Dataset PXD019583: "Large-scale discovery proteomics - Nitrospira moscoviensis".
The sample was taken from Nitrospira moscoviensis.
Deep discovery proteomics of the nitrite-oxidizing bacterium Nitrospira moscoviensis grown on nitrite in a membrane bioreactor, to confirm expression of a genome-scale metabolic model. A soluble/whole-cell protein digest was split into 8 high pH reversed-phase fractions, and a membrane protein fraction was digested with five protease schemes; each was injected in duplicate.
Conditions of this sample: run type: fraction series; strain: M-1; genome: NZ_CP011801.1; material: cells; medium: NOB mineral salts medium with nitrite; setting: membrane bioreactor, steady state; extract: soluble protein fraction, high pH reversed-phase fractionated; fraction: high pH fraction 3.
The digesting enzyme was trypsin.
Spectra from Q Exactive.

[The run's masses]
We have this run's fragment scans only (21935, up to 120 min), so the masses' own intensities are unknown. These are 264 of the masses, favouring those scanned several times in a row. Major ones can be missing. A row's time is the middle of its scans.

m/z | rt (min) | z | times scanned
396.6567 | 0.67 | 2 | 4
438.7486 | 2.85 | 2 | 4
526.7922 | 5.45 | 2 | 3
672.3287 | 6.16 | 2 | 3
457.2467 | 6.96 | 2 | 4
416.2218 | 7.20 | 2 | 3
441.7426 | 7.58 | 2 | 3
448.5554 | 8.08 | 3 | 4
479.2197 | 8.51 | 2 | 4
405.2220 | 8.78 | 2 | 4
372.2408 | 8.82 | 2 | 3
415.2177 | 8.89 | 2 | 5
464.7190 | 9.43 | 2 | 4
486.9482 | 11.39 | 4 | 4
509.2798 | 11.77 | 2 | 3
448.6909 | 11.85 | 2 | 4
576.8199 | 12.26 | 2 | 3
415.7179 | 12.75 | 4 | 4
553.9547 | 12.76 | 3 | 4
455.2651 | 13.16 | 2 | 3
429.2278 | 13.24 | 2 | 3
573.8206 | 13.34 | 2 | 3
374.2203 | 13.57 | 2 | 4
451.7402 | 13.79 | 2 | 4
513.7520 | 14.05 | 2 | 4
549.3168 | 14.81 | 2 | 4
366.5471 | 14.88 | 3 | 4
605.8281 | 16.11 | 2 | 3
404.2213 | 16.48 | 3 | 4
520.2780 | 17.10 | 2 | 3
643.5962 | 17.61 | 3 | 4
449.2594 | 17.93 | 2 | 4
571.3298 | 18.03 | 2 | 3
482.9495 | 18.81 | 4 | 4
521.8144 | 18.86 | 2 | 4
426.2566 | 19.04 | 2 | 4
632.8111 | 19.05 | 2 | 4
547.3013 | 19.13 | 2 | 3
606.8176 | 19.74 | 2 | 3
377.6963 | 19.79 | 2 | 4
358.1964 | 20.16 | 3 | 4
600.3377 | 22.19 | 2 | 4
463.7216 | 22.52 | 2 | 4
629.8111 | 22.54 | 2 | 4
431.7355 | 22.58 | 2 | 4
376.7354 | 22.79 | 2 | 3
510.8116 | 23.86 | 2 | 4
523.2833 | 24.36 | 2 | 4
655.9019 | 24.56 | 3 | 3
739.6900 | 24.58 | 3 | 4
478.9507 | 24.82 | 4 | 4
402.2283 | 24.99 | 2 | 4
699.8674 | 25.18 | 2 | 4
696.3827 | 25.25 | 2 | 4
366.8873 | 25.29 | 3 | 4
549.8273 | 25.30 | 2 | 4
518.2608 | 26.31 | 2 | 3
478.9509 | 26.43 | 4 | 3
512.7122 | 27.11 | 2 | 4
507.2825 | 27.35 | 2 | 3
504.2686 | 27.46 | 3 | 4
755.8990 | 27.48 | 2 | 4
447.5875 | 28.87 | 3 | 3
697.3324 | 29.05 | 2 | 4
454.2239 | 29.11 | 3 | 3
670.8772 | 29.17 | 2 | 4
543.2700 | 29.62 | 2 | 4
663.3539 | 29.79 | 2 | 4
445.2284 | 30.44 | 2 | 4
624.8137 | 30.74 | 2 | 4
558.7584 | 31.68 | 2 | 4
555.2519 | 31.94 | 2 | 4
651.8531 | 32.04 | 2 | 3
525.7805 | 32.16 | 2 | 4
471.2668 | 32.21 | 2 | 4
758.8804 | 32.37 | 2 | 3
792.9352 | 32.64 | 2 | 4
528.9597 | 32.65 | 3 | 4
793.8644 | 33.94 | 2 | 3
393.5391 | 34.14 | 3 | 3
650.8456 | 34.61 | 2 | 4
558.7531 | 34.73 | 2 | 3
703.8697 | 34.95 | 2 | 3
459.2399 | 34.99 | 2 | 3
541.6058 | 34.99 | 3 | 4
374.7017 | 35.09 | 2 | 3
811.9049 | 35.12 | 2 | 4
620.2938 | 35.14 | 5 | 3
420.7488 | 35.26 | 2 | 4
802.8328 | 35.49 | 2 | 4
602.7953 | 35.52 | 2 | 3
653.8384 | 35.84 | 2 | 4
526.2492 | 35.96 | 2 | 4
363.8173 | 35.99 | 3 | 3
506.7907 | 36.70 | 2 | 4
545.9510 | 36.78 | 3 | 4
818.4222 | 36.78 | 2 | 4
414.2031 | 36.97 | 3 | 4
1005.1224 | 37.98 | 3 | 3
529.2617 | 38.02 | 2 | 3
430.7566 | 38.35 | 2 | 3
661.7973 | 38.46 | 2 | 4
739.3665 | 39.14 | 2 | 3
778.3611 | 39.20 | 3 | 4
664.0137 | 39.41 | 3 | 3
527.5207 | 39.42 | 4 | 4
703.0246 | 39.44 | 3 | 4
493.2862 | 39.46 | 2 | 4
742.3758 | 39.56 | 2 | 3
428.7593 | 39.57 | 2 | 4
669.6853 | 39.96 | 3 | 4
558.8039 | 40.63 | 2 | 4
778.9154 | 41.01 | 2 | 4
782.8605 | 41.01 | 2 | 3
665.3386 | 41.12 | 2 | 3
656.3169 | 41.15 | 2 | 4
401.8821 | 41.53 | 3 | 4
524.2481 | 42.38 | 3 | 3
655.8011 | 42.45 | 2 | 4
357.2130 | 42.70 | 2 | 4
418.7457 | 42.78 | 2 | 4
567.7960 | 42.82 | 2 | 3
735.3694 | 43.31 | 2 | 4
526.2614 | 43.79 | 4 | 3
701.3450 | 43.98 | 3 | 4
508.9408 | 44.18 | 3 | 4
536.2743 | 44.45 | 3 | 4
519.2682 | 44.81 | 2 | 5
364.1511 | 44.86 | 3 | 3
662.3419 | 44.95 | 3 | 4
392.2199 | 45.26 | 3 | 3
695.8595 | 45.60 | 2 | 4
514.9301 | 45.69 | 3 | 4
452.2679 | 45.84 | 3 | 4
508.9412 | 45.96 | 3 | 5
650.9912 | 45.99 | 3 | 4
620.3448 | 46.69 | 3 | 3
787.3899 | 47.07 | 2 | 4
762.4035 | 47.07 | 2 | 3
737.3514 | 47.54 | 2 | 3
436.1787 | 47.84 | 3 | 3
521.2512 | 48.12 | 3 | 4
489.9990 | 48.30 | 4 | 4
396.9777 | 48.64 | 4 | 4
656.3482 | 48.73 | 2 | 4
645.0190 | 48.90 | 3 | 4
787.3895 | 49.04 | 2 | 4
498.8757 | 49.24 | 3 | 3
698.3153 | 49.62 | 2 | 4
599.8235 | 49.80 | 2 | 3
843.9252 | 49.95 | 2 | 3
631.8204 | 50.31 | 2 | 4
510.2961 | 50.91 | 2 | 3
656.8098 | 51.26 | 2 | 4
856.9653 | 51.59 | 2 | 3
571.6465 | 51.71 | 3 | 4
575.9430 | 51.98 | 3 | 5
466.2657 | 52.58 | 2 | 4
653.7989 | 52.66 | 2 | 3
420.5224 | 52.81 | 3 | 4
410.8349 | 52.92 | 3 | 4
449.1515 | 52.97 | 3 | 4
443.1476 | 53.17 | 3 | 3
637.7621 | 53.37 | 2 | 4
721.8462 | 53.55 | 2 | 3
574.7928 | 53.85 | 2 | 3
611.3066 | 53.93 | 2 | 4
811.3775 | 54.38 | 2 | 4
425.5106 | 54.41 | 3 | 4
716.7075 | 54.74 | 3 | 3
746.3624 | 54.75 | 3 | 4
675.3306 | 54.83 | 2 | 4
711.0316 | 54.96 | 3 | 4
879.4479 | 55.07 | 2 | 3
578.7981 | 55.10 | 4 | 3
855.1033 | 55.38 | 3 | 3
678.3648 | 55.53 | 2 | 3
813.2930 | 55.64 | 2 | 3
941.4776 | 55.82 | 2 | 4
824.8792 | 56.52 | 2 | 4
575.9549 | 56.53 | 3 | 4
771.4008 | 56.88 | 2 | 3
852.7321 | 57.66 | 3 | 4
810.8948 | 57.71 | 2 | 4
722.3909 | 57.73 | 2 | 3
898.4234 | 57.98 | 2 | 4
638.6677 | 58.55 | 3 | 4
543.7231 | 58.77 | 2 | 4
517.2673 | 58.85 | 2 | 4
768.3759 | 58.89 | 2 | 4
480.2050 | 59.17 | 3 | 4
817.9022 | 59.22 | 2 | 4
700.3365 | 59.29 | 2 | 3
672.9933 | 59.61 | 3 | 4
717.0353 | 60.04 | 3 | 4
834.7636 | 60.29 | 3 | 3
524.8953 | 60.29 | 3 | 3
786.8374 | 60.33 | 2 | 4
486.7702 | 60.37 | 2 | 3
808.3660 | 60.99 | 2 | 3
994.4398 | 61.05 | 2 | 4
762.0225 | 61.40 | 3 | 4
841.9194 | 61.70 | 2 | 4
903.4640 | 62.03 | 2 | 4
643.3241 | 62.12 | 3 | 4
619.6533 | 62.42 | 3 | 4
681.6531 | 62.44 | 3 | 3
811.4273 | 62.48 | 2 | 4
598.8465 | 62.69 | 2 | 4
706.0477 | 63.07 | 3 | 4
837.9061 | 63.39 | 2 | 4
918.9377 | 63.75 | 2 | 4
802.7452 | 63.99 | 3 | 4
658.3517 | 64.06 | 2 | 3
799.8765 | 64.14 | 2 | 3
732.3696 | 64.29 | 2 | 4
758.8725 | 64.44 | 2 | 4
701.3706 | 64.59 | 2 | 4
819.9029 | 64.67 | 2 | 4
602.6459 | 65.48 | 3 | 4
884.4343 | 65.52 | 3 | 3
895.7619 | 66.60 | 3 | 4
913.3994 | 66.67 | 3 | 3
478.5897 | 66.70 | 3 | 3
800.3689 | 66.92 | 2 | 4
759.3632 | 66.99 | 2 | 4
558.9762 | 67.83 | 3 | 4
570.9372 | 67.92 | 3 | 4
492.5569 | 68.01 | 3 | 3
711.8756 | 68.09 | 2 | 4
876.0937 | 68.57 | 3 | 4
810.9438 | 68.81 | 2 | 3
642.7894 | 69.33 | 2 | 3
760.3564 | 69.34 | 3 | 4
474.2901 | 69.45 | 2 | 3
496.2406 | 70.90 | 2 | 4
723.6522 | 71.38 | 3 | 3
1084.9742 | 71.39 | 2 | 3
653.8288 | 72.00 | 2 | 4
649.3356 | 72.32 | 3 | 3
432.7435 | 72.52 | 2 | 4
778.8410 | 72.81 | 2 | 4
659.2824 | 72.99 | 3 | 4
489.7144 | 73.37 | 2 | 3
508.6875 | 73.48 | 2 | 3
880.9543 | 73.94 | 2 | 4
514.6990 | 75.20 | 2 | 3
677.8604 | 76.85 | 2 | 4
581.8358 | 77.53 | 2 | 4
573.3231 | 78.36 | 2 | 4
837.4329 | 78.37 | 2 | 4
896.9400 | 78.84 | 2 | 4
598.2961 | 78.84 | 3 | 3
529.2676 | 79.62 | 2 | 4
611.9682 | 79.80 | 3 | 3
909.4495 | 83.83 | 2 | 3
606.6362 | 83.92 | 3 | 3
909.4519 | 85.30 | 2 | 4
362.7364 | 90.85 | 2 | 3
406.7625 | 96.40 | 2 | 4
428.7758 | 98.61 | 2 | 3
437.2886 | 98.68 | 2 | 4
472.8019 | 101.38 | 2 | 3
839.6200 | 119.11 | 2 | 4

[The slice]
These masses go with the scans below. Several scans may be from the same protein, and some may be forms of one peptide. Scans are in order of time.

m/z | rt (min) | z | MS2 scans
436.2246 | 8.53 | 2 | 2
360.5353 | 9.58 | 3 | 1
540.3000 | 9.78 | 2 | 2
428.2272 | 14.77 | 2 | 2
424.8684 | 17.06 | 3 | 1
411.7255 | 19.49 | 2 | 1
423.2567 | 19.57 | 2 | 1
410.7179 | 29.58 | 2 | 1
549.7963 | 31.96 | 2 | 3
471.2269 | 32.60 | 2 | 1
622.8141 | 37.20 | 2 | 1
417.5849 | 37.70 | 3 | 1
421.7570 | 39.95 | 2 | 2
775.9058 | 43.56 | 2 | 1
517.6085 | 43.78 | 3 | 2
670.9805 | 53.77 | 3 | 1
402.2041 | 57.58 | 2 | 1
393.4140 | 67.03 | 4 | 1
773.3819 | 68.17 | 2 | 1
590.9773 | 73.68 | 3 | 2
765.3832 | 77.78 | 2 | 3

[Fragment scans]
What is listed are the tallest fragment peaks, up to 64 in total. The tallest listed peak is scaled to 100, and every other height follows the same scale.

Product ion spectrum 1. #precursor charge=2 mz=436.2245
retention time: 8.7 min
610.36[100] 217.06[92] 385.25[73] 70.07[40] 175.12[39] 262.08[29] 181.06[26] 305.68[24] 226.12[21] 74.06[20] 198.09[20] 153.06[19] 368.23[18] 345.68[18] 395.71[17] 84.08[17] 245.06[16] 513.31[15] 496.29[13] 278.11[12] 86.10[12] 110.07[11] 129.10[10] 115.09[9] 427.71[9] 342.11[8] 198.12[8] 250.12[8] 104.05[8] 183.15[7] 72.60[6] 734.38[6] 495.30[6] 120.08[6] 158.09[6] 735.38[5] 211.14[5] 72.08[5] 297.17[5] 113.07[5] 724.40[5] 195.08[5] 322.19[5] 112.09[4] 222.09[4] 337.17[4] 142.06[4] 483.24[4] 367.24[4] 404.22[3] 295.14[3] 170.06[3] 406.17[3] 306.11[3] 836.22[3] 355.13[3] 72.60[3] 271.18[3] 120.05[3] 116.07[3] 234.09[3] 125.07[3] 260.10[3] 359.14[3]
Plausible peptides:
  M[Oxidation]NPQPIR (99%)
Protein: Transcriptional regulatory protein DevR (DosR) (devR, A0A0K2G7Q0)
Fragment ions:
y(5)	610.36
y(3)	385.25
Imm-P	70.07
y(1)	175.12
b(2)	262.08
y(5)(2+)	305.68
internal PQ	226.12
b(2)-CH4SO	198.09
y(3)-NH3	368.23
b(2)-NH3	245.06
y(4)	513.31
y(4)-NH3	496.29
Imm-L/I	86.10
precursor-NH3(2+)	427.71
b(3)-NH3	342.11
internal PQ-CO	198.12
Imm-M	104.05
internal PI-CO	183.15
y(4)-H2O	495.30
y(1)-NH3	158.09
internal PI	211.14
y(5)-NH3(2+)	297.17
y(6)	724.40
Imm-R-NH3	112.09
y(3)-H2O	367.24
precursor-CH4SO(2+)	404.22
b(3)-CH4SO	295.14
y(2)-NH3	271.18
a(1)	120.05
a(2)	234.09
b(3)	359.14

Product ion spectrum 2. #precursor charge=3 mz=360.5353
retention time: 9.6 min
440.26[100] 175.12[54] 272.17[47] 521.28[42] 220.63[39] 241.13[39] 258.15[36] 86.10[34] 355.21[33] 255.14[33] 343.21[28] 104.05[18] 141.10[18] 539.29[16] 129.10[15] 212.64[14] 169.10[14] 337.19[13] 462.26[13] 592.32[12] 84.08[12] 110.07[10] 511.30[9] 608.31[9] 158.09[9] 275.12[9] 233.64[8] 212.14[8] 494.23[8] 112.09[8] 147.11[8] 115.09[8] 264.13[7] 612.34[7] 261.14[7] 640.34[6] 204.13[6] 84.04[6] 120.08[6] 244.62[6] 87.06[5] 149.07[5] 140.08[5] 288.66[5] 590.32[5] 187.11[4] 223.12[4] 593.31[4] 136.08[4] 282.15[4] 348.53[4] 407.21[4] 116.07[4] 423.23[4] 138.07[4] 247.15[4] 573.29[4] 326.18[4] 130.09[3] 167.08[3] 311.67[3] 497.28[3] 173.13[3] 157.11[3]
Plausible peptides:
  TRPPSTPAPR (99%)
Protein: Transcriptional regulatory protein DevR (DosR) (devR, A0A0K2G7Q0)
Fragment ions:
y(4)	440.26
y(1)	175.12
y(2)	272.17
b(5)-H2O	521.28
y(4)(2+)	220.63
b(2)-NH3	241.13
b(2)	258.15
b(3)	355.21
y(2)-NH3	255.14
y(3)	343.21
internal PA-CO	141.10
b(5)	539.29
internal PA	169.10
a(5)	511.30
y(1)-NH3	158.09
Imm-R-NH3	112.09
a(6)	612.34
b(5)-H2O(2+)	261.14
b(6)	640.34
y(4)-NH3	423.23
y(3)-NH3	326.18
b(6)-H2O(2+)	311.67
y(1)-H2O	157.11

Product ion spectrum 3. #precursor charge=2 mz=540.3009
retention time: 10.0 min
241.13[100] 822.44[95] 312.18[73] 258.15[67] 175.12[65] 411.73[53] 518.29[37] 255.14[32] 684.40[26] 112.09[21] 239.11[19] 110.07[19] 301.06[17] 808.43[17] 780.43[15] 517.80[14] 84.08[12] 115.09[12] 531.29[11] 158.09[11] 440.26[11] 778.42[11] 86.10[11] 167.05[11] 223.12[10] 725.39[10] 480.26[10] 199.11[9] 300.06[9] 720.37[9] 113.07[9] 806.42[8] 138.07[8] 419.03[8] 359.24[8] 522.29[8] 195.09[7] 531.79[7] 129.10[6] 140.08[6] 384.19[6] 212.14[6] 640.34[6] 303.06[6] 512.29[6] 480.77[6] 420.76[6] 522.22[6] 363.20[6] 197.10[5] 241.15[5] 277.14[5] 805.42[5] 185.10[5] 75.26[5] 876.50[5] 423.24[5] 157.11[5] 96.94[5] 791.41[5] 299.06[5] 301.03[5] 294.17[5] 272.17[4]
The same neutral mass as scan 2, in a different charge state and at about the same time. Recurring here: that scan's b(2), b(6), y(1), y(2) and y(4).
Plausible peptides:
  TRPPSTPAPR (98%)
Protein: Transcriptional regulatory protein DevR (DosR) (devR, A0A0K2G7Q0)
Fragment ions:
b(2)-NH3	241.13
y(8)	822.44
b(2)	258.15
y(1)	175.12
y(8)(2+)	411.73
y(2)-NH3	255.14
Imm-R-NH3	112.09
b(8)	808.43
a(8)	780.43
precursor-H2O(2+)	531.29
y(1)-NH3	158.09
y(4)	440.26
y(7)	725.39
internal TP	199.11
b(7)-NH3	720.37
precursor-NH3(2+)	531.79
b(6)	640.34
y(9)-H2O(2+)	480.77
y(7)(2+)	363.20
y(8)-NH3	805.42
y(4)-NH3	423.24
y(1)-H2O	157.11
b(8)-NH3	791.41
y(2)	272.17

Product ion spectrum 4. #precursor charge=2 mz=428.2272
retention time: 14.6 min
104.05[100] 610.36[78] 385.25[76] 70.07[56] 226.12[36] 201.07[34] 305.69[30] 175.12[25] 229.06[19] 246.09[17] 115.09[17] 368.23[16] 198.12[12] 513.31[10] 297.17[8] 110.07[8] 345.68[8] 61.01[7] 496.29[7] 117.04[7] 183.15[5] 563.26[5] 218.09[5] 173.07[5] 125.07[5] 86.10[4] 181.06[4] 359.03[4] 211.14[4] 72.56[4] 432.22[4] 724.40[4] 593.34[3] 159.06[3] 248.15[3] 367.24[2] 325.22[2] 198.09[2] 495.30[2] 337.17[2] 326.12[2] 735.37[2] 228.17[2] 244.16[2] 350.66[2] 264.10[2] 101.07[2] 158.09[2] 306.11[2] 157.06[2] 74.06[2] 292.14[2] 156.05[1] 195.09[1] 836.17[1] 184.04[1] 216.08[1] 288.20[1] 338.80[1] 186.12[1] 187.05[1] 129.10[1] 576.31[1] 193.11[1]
Against scan 1, this peptide measures about 15.99 Da lighter. Shared peaks include scan 1's y(1), y(3), y(4), y(5), y(5)(2+) and y(6). Moved by the same mass: that scan's b(2) to 246.09.
Plausible peptides:
  MNPQPIR (99%)
Protein: Transcriptional regulatory protein DevR (DosR) (devR, A0A0K2G7Q0)
Fragment ions:
Imm-M	104.05
y(5)	610.36
y(3)	385.25
Imm-P	70.07
internal PQ	226.12
y(5)(2+)	305.69
y(1)	175.12
b(2)-NH3	229.06
b(2)	246.09
y(3)-NH3	368.23
internal PQ-CO	198.12
y(4)	513.31
y(5)-NH3(2+)	297.17
y(4)-NH3	496.29
internal PI-CO	183.15
a(2)	218.09
Imm-L/I	86.10
internal PI	211.14
y(6)	724.40
y(5)-NH3	593.34
y(3)-H2O	367.24
y(4)-H2O	495.30
b(3)-NH3	326.12
Imm-Q	101.07
y(1)-NH3	158.09
y(2)	288.20

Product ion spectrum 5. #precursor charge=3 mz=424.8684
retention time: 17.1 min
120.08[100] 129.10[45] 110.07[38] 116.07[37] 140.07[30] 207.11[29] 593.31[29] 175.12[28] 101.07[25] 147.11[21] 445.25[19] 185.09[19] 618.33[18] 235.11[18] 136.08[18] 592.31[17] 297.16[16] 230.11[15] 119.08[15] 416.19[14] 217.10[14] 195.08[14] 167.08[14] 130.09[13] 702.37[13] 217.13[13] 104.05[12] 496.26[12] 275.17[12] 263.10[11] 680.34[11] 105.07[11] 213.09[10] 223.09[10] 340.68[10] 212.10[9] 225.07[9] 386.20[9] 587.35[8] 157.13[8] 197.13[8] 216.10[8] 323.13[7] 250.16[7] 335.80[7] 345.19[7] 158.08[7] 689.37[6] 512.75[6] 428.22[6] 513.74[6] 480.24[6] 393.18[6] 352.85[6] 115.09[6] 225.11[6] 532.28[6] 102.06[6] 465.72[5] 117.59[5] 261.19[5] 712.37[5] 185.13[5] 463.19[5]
Plausible peptides:
  ETQSFSPSRHP (90%)
Protein: Transcriptional regulatory protein DevR (DosR) (devR, A0A0K2G7Q0)
Fragment ions:
Imm-F	120.08
Imm-H	110.07
y(1)	116.07
y(5)	593.31
Imm-Q	101.07
y(5)(2+)	297.16
y(4)	496.26
y(6)	680.34
b(2)-H2O	213.09
y(6)(2+)	340.68
y(9)-H2O(2+)	512.75
a(1)	102.06

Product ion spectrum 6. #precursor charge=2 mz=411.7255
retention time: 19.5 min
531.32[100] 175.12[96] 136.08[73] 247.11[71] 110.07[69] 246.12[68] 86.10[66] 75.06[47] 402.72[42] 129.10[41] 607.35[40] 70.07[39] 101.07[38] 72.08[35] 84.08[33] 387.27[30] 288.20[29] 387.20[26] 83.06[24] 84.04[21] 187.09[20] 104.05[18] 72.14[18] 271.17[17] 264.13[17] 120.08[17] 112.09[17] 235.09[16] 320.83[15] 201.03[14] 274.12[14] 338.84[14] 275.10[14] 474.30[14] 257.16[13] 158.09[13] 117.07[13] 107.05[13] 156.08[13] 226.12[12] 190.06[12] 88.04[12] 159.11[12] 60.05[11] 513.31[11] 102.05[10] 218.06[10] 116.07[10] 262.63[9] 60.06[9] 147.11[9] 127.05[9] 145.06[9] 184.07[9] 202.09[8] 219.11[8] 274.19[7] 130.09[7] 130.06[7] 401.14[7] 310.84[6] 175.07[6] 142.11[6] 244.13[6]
Plausible peptides:
  QYGSVIR (99%)
Protein: Coproporphyrinogen III oxidase (hemY, A0A0K2G9A8)
Fragment ions:
y(5)	531.32
y(1)	175.12
Imm-Y	136.08
Imm-L/I	86.10
precursor-H2O(2+)	402.72
a(1)	101.07
Imm-V	72.08
y(3)	387.27
y(2)	288.20
Imm-Q-NH3	84.04
y(2)-NH3	271.17
a(2)	264.13
Imm-R-NH3	112.09
b(2)-H2O	274.12
b(2)-NH3	275.10
y(4)	474.30
y(5)-H2O(2+)	257.16
y(1)-NH3	158.09
internal GS-CO	117.07
internal GSV-H2O	226.12
Imm-S	60.05
y(5)-H2O	513.31
internal GS-H2O	127.05
internal GS	145.06
internal GSV	244.13

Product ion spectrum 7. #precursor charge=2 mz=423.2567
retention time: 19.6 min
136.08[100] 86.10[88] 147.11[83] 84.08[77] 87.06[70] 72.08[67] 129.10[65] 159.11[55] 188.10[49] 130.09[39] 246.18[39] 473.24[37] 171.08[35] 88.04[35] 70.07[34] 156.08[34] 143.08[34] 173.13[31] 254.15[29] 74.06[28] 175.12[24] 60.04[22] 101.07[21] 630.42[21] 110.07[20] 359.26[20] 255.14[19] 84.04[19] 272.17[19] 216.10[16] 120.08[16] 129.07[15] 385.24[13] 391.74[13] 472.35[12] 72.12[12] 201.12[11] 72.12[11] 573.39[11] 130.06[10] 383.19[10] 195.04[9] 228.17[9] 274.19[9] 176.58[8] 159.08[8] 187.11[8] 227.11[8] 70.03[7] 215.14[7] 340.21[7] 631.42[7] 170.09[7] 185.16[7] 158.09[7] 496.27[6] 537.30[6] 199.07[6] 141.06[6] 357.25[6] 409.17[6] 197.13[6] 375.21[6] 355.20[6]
Plausible peptides:
  NTGTLLVK (99%)
Protein: Uncharacterized protein (NITMOv2_1458, A0A0K2GAB3)
Fragment ions:
Imm-L/I	86.10
y(1)	147.11
Imm-K-NH3	84.08
a(1)	87.06
Imm-V	72.08
y(1)-H2O	129.10
a(2)	188.10
y(1)-NH3	130.09
y(2)	246.18
Imm-T	74.06
y(6)	630.42
y(3)	359.26
b(2)	216.10
internal GTLL	385.24
y(4)	472.35
y(5)	573.39
y(2)-H2O	228.17
b(2)-NH3	199.07

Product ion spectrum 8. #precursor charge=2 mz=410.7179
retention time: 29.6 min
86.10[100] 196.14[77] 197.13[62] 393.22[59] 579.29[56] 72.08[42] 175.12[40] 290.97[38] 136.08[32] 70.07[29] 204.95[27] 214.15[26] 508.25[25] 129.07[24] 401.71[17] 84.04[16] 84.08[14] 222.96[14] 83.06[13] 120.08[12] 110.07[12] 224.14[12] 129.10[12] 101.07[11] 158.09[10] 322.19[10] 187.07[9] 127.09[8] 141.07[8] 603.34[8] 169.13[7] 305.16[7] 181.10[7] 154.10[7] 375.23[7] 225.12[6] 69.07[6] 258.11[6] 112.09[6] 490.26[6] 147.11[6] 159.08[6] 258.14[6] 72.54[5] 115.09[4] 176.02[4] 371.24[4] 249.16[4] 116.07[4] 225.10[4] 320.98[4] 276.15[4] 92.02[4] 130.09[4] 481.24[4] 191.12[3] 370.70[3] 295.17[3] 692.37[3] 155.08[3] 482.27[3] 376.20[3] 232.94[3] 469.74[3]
Plausible peptides:
  QIADAFR (99%)
Protein: Plasmid stabilization system protein (NITMOv2_1736, A0A0K2GB09)
Fragment ions:
Imm-L/I	86.10
y(3)	393.22
y(5)	579.29
y(1)	175.12
a(2)	214.15
y(4)	508.25
precursor-H2O(2+)	401.71
Imm-Q-NH3	84.04
Imm-F	120.08
b(2)-H2O	224.14
a(1)	101.07
y(1)-NH3	158.09
y(2)	322.19
internal AD	187.07
y(2)-NH3	305.16
b(2)-NH3	225.12
internal ADA	258.11
Imm-R-NH3	112.09
internal AD-CO	159.08
b(5)-H2O	481.24
b(3)-H2O	295.17
y(6)	692.37
y(3)-NH3	376.20

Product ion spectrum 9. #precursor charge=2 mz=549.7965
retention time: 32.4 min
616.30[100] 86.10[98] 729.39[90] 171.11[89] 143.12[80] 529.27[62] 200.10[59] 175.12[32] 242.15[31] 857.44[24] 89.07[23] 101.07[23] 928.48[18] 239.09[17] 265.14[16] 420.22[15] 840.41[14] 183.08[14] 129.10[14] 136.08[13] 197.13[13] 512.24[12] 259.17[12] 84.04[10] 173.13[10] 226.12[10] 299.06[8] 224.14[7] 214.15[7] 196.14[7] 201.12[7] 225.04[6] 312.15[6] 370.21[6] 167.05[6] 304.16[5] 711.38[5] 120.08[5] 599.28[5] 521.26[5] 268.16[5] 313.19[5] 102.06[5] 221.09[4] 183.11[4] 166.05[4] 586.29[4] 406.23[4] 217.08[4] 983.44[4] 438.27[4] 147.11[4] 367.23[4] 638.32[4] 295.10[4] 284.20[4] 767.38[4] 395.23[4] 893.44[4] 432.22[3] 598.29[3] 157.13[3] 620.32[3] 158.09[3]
Plausible peptides:
  GLAQLSPQER (99%)
Protein: Transcriptional regulatory protein DevR (DosR) (devR, A0A0K2G7Q0)
Fragment ions:
y(5)	616.30
Imm-L/I	86.10
y(6)	729.39
b(2)	171.11
a(2)	143.12
y(4)	529.27
internal AQ	200.10
y(1)	175.12
b(3)	242.15
y(7)	857.44
Imm-Q	101.07
y(8)	928.48
y(7)-H2O(2+)	420.22
y(7)-NH3	840.41
y(4)-NH3	512.24
Imm-E-H2O	84.04
internal LS-CO	173.13
internal PQ	226.12
b(3)-H2O	224.14
a(3)	214.15
internal LS	201.12
b(4)	370.21
y(2)	304.16
y(6)-H2O	711.38
y(5)-NH3	599.28
internal LAQ	313.19
Imm-E	102.06
internal LS-H2O	183.11
y(3)	432.22
y(5)-H2O	598.29
y(1)-NH3	158.09

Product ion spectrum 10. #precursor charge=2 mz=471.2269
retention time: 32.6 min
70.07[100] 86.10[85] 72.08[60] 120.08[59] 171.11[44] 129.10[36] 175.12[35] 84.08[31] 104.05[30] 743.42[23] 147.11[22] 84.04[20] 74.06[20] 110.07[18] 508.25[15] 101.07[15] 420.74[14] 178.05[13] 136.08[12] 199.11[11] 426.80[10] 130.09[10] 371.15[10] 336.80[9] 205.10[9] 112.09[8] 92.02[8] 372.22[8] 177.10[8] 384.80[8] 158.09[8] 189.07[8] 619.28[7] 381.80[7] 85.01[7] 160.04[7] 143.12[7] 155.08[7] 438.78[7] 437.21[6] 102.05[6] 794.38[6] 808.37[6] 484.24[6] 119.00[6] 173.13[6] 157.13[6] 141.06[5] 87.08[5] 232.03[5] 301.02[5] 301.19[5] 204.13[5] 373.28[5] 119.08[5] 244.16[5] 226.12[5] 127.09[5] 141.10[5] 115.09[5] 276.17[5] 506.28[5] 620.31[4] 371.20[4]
Plausible peptides:
  FGTQAFDR (99%)
Protein: Coproporphyrinogen III oxidase (hemY, A0A0K2G9A8)
Fragment ions:
Imm-F	120.08
y(1)	175.12
Imm-Q-NH3	84.04
Imm-T	74.06
y(4)	508.25
Imm-Q	101.07
b(2)	205.10
Imm-R-NH3	112.09
a(2)	177.10
y(1)-NH3	158.09
y(5)-NH3	619.28
y(3)	437.21
y(7)	794.38

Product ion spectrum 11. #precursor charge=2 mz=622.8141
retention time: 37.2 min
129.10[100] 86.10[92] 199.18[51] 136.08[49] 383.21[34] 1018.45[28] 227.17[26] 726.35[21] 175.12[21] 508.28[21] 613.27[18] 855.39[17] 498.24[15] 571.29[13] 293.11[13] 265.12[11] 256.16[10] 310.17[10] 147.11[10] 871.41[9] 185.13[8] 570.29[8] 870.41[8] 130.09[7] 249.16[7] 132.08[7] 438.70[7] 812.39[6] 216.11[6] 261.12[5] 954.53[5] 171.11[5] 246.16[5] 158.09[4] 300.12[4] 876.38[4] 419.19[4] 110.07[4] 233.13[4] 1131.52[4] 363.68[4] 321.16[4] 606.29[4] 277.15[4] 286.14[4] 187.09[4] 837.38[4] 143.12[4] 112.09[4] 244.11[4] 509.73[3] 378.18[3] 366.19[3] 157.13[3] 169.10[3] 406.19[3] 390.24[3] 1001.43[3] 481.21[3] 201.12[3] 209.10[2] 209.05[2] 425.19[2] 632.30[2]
Plausible peptides:
  ILYEIDDHAR (99%)
Protein: Plasmid stabilization system protein (NITMOv2_1736, A0A0K2GB09)
Fragment ions:
Imm-L/I	86.10
a(2)	199.18
Imm-Y	136.08
y(3)	383.21
y(8)	1018.45
b(2)	227.17
y(6)	726.35
y(1)	175.12
y(5)	613.27
y(7)	855.39
y(4)	498.24
internal YE	293.11
internal YE-CO	265.12
internal LY-CO	249.16
y(2)	246.16
y(1)-NH3	158.09
y(7)-H2O(2+)	419.19
Imm-H	110.07
y(6)(2+)	363.68
internal LY	277.15
y(7)-H2O	837.38
Imm-R-NH3	112.09
y(8)(2+)	509.73
y(3)-NH3	366.19
internal LYE	406.19
b(3)	390.24
y(8)-NH3	1001.43
y(4)-NH3	481.21
internal HA	209.10

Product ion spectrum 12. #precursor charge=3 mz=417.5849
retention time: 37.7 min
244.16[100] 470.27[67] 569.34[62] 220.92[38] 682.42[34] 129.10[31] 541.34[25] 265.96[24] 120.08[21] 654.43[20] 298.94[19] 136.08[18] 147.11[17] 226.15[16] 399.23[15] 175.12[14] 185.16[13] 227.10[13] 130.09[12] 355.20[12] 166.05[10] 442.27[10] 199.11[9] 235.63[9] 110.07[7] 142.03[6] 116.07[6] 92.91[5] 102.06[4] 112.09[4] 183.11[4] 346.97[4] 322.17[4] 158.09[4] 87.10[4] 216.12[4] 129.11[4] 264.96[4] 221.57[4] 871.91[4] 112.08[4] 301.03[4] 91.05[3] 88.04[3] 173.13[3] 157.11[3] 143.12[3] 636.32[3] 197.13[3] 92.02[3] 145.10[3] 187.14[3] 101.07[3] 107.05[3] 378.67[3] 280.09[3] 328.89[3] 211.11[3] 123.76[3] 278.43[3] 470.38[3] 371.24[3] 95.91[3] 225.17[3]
Plausible peptides:
  RLEAVIVPEPK (99%)
Protein: Uncharacterized protein (NITMOv2_1458, A0A0K2GAB3)
Fragment ions:
y(2)	244.16
b(4)	470.27
b(5)	569.34
b(6)	682.42
y(1)-H2O	129.10
a(5)	541.34
a(6)	654.43
y(1)	147.11
y(2)-H2O	226.15
b(3)	399.23
internal PE	227.10
y(1)-NH3	130.09
y(3)-H2O	355.20
a(4)	442.27
internal PE-CO	199.11
y(4)(2+)	235.63
Imm-E	102.06
Imm-R-NH3	112.09
a(1)	129.11
internal VP	197.13
a(3)	371.24

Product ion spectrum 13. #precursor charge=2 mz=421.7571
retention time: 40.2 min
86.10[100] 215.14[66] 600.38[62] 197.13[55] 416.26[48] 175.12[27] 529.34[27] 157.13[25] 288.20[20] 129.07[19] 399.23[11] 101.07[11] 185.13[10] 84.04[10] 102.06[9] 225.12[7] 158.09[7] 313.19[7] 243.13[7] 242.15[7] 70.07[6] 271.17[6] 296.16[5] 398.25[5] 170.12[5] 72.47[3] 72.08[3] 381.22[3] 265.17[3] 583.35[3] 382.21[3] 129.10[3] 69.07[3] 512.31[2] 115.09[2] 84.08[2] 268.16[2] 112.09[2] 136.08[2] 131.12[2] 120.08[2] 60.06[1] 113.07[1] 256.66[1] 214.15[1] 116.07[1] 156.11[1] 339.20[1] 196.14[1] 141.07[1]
Plausible peptides:
  EIALQLR (65%)
  ELALQLR (30%)
Mass alone cannot separate the I and L versions.
Protein: Transcriptional regulatory protein DevR (DosR) (devR, A0A0K2G7Q0)
Fragment ions for the first candidate:
Imm-L/I	86.10
a(2)	215.14
y(5)	600.38
y(3)	416.26
y(1)	175.12
y(4)	529.34
internal IA-CO	157.13
y(2)	288.20
y(3)-NH3	399.23
Imm-Q	101.07
internal IA	185.13
Imm-E-H2O	84.04
a(1)	102.06
b(2)-H2O	225.12
y(1)-NH3	158.09
internal ALQ	313.19
b(2)	243.13
internal LQ	242.15
y(2)-NH3	271.17
b(3)-H2O	296.16
y(3)-H2O	398.25
y(4)(2+)	265.17
y(5)-NH3	583.35
y(4)-NH3	512.31
Imm-R-NH3	112.09
y(4)-NH3(2+)	256.66
internal LQ-CO	214.15

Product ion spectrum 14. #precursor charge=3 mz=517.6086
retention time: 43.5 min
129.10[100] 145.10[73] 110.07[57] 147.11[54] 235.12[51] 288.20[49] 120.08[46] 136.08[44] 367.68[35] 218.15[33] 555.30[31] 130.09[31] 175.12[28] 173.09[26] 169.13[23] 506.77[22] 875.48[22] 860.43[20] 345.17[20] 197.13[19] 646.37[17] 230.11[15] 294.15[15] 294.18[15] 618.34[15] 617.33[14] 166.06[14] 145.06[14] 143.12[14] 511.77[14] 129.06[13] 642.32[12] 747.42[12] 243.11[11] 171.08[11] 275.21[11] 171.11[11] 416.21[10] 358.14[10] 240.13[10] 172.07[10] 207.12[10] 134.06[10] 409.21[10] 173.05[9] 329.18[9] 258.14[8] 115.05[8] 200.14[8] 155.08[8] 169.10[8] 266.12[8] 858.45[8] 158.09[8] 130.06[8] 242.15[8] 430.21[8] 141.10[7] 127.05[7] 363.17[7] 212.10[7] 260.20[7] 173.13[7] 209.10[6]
Plausible peptides:
  DGLGVPHQSVTIEAK (99%)
Protein: Uncharacterized protein (NITMOv2_1458, A0A0K2GAB3)
Fragment ions:
y(1)-H2O	129.10
Imm-H	110.07
y(1)	147.11
y(2)	218.15
y(10)(2+)	555.30
y(1)-NH3	130.09
y(9)(2+)	506.77
y(8)	875.48
a(2)	145.06
y(7)	747.42
internal QSVT	416.21
b(2)	173.05
y(3)-H2O	329.18
a(3)	258.14
y(2)-H2O	200.14
y(8)-NH3	858.45
internal PHQ	363.17

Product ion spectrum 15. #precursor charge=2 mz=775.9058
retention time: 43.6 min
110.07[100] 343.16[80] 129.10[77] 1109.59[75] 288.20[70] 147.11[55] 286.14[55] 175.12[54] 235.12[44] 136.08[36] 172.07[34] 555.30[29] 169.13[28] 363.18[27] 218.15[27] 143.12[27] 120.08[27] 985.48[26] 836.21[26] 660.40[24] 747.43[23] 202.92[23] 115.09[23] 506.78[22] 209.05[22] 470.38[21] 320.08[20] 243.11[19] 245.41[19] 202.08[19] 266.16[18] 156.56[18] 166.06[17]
The same neutral mass as scan 14, at another charge and at about the same time. The peaks in common include scan 14's y(1), y(2), y(7), y(9)(2+) and y(10)(2+).
Plausible peptides:
  DGLGVPHQSVTIEAK (99%)
Protein: Uncharacterized protein (NITMOv2_1458, A0A0K2GAB3)
Fragment ions:
Imm-H	110.07
b(4)	343.16
y(1)-H2O	129.10
y(10)	1109.59
y(1)	147.11
b(3)	286.14
internal PH	235.12
y(10)(2+)	555.30
internal PHQ	363.18
y(2)	218.15
y(6)	660.40
y(7)	747.43
y(9)(2+)	506.78

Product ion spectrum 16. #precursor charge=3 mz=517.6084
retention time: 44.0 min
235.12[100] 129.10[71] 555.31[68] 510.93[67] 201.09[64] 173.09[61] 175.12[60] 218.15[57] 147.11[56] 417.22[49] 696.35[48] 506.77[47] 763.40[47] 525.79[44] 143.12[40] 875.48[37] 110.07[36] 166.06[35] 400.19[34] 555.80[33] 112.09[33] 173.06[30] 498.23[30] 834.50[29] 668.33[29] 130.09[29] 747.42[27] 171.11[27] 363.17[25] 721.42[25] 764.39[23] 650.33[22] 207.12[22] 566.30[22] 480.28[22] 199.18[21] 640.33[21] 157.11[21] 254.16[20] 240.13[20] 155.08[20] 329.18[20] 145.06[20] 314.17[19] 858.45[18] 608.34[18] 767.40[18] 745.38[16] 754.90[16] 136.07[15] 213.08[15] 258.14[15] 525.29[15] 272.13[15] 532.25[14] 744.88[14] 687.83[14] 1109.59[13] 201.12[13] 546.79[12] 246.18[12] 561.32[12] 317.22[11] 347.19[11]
The same precursor as scan 14 and at about the same time. Shared peaks include scan 14's b(2), y(1), y(2), y(7), y(8) and y(9)(2+).
Plausible peptides:
  DGLGVPHQSVTIEAK (99%)
Protein: Uncharacterized protein (NITMOv2_1458, A0A0K2GAB3)
Fragment ions:
y(1)-H2O	129.10
y(2)	218.15
y(1)	147.11
y(9)(2+)	506.77
y(8)	875.48
Imm-H	110.07
b(2)	173.06
y(1)-NH3	130.09
y(7)	747.42
internal PHQ	363.17
y(3)-H2O	329.18
a(2)	145.06
y(8)-NH3	858.45
a(3)	258.14
y(10)	1109.59
y(2)-NH3	201.12
y(10)-NH3(2+)	546.79
y(5)	561.32
y(3)	347.19
Probably co-isolated: AELIQYAVK [z=2] - b(2) 201.09, y(2) 246.18, b(3) 314.17, y(3) 317.22, y(4) 480.28, y(5) 608.34, y(6) 721.42

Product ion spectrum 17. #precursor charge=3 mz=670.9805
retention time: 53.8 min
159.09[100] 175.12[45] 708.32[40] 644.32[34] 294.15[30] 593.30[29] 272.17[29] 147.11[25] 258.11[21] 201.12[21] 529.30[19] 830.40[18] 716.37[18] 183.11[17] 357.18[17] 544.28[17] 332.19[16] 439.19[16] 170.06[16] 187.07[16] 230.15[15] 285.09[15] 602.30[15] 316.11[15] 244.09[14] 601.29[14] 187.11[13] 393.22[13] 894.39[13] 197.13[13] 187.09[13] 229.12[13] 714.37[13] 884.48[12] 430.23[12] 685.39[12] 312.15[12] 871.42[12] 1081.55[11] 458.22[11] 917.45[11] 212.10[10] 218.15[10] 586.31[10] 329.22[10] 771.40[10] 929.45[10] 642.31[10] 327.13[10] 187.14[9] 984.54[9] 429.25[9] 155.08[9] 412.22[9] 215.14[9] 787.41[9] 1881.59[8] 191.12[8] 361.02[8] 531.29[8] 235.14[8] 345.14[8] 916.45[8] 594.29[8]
Plausible peptides: unidentified

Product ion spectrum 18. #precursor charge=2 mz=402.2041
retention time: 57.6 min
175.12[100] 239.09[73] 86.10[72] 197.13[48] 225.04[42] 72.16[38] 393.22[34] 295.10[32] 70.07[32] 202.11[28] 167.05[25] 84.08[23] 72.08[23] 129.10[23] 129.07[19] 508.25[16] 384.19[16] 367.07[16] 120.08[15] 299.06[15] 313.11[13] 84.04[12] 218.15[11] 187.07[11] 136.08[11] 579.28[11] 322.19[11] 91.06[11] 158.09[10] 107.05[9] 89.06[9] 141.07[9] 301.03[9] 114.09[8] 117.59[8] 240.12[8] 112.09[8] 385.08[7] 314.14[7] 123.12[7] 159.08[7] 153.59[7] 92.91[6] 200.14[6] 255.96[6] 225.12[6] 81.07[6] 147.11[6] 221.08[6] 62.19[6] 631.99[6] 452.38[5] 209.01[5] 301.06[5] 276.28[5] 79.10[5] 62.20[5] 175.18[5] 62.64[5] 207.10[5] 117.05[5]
Compared with scan 8, this peptide measures about 17.03 Da lighter. The peaks in common include scan 8's y(1), y(2), y(3), y(4) and y(5).
Plausible peptides:
  [Gln->pyro-Glu]-QIADAFR (99%)
Protein: Plasmid stabilization system protein (NITMOv2_1736, A0A0K2GB09)
Fragment ions:
y(1)	175.12
Imm-L/I	86.10
a(2)	197.13
y(3)	393.22
y(4)	508.25
Imm-F	120.08
a(1)	84.04
y(5)	579.28
y(2)	322.19
y(1)-NH3	158.09
Imm-R-NH3	112.09
b(2)	225.12

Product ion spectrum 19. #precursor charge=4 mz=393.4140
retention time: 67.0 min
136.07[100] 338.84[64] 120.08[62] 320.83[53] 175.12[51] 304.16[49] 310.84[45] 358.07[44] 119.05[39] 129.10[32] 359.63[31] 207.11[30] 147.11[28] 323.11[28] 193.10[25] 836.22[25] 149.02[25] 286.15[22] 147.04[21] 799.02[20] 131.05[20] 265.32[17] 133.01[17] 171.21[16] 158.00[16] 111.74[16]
Plausible peptides: no confident match

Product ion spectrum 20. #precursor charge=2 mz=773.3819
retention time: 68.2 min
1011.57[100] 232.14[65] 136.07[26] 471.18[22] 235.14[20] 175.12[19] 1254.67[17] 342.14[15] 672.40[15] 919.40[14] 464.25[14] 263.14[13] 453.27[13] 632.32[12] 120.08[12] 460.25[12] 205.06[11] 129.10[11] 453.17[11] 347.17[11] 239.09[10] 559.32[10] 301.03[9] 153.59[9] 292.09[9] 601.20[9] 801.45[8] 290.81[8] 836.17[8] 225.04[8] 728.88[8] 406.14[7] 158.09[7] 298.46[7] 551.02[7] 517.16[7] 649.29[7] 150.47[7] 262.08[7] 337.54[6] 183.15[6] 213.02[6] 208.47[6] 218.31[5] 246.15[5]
Plausible peptides:
  SGM[Oxidation]GGEPLELVIDGR (99%)
Protein: Uncharacterized protein (NITMOv2_1458, A0A0K2GAB3)
Fragment ions:
y(9)	1011.57
y(2)	232.14
b(6)-CH4SO	471.18
y(1)	175.12
y(12)	1254.67
b(5)-CH4SO	342.14
y(6)	672.40
internal PLEL	453.27
y(4)	460.25
internal GM[Oxidation]	205.06
y(3)	347.17
y(5)	559.32
b(3)	292.09
y(7)	801.45
b(5)	406.14
y(1)-NH3	158.09
b(6)-H2O	517.16
internal GM[Oxidation]G	262.08

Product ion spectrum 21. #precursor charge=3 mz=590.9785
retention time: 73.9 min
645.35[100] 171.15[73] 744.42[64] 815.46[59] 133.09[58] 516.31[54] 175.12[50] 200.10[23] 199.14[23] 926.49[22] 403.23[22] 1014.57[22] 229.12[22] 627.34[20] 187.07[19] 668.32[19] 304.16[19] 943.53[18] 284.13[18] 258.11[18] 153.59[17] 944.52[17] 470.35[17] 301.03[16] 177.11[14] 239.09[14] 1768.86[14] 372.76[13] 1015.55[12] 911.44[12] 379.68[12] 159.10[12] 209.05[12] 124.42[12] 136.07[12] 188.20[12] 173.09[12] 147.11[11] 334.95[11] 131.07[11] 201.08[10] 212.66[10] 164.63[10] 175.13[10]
Plausible peptides:
  VVGEAETAAQAVELVER (99%)
Protein: Transcriptional regulatory protein DevR (DosR) (devR, A0A0K2G7Q0)
Fragment ions:
y(5)	645.35
a(2)	171.15
y(6)	744.42
y(7)	815.46
y(4)	516.31
y(1)	175.12
internal AQ	200.10
b(2)	199.14
y(8)-NH3	926.49
y(3)	403.23
y(9)	1014.57
internal VE	229.12
y(5)-H2O	627.34
internal GE	187.07
b(7)-H2O	668.32
y(2)	304.16
y(8)	943.53
internal GEA	258.11
internal TA	173.09
internal EA	201.08

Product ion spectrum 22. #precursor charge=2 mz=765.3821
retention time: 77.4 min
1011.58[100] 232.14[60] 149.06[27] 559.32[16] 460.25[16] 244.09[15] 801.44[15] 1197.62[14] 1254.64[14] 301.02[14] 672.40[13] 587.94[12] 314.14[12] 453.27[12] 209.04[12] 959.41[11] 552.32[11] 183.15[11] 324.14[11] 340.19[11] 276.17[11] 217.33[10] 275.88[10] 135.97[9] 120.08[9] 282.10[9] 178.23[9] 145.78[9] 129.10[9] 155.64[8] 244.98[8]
Against scan 20, the neutral mass is about 16.00 Da lighter. The peaks in common include scan 20's y(2), y(4), y(5), y(6), y(7) and y(9).
Plausible peptides:
  SGMGGEPLELVIDGR (90%)
Protein: Uncharacterized protein (NITMOv2_1458, A0A0K2GAB3)
Fragment ions:
y(9)	1011.58
y(2)	232.14
y(5)	559.32
y(4)	460.25
internal GGE	244.09
y(7)	801.44
y(6)	672.40
internal PLEL	453.27
internal EPL	340.19

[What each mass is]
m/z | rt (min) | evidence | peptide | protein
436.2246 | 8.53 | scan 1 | M[Oxidation]NPQPIR | devR
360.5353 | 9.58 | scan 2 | TRPPSTPAPR | devR
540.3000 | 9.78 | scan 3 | TRPPSTPAPR | devR
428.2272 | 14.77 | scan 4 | MNPQPIR | devR
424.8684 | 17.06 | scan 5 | ETQSFSPSRHP | devR
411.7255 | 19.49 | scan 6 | QYGSVIR | hemY
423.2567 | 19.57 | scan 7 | NTGTLLVK | Uncharacterized protein (A0A0K2GAB3)
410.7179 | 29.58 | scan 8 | QIADAFR | Plasmid stabilization system protein (A0A0K2GB09)
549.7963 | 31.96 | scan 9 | GLAQLSPQER | devR
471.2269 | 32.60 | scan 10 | FGTQAFDR | hemY
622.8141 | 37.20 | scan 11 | ILYEIDDHAR | Plasmid stabilization system protein (A0A0K2GB09)
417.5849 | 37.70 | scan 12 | RLEAVIVPEPK | Uncharacterized protein (A0A0K2GAB3)
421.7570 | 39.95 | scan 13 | EIALQLR (I or L uncertain) | devR
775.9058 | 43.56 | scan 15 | DGLGVPHQSVTIEAK | Uncharacterized protein (A0A0K2GAB3)
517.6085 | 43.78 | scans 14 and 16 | DGLGVPHQSVTIEAK | Uncharacterized protein (A0A0K2GAB3)
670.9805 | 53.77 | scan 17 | not assigned | -
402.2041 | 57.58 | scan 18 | [Gln->pyro-Glu]-QIADAFR | Plasmid stabilization system protein (A0A0K2GB09)
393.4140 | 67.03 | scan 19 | not assigned | -
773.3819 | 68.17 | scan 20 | SGM[Oxidation]GGEPLELVIDGR | Uncharacterized protein (A0A0K2GAB3)
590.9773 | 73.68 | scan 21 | VVGEAETAAQAVELVER | devR
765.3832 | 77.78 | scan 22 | SGMGGEPLELVIDGR | Uncharacterized protein (A0A0K2GAB3)

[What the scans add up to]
- Scans 1, 2, 3, 4, 5, 9, 13 and 21: 6 peptides of Transcriptional regulatory protein DevR (DosR) (devR, A0A0K2G7Q0). These scans cover residues 1-7, 33-49, 143-162, 176-182 and 214-224 of its 224 residues.
- Scans 6 and 10: 2 peptides of Coproporphyrinogen III oxidase (hemY, A0A0K2G9A8). These scans cover residues 161-168 and 200-206 of its 483 residues.
- Scans 7, 12, 14, 15, 16, 20 and 22: 4 peptides of Uncharacterized protein (NITMOv2_1458, A0A0K2GAB3). These scans cover residues 29-51, 61-75 and 255-265 of its 287 residues.
- Scans 8, 11 and 18: 2 peptides of Plasmid stabilization system protein (NITMOv2_1736, A0A0K2GB09). These scans cover residues 25-31 and 60-69 of its 84 residues.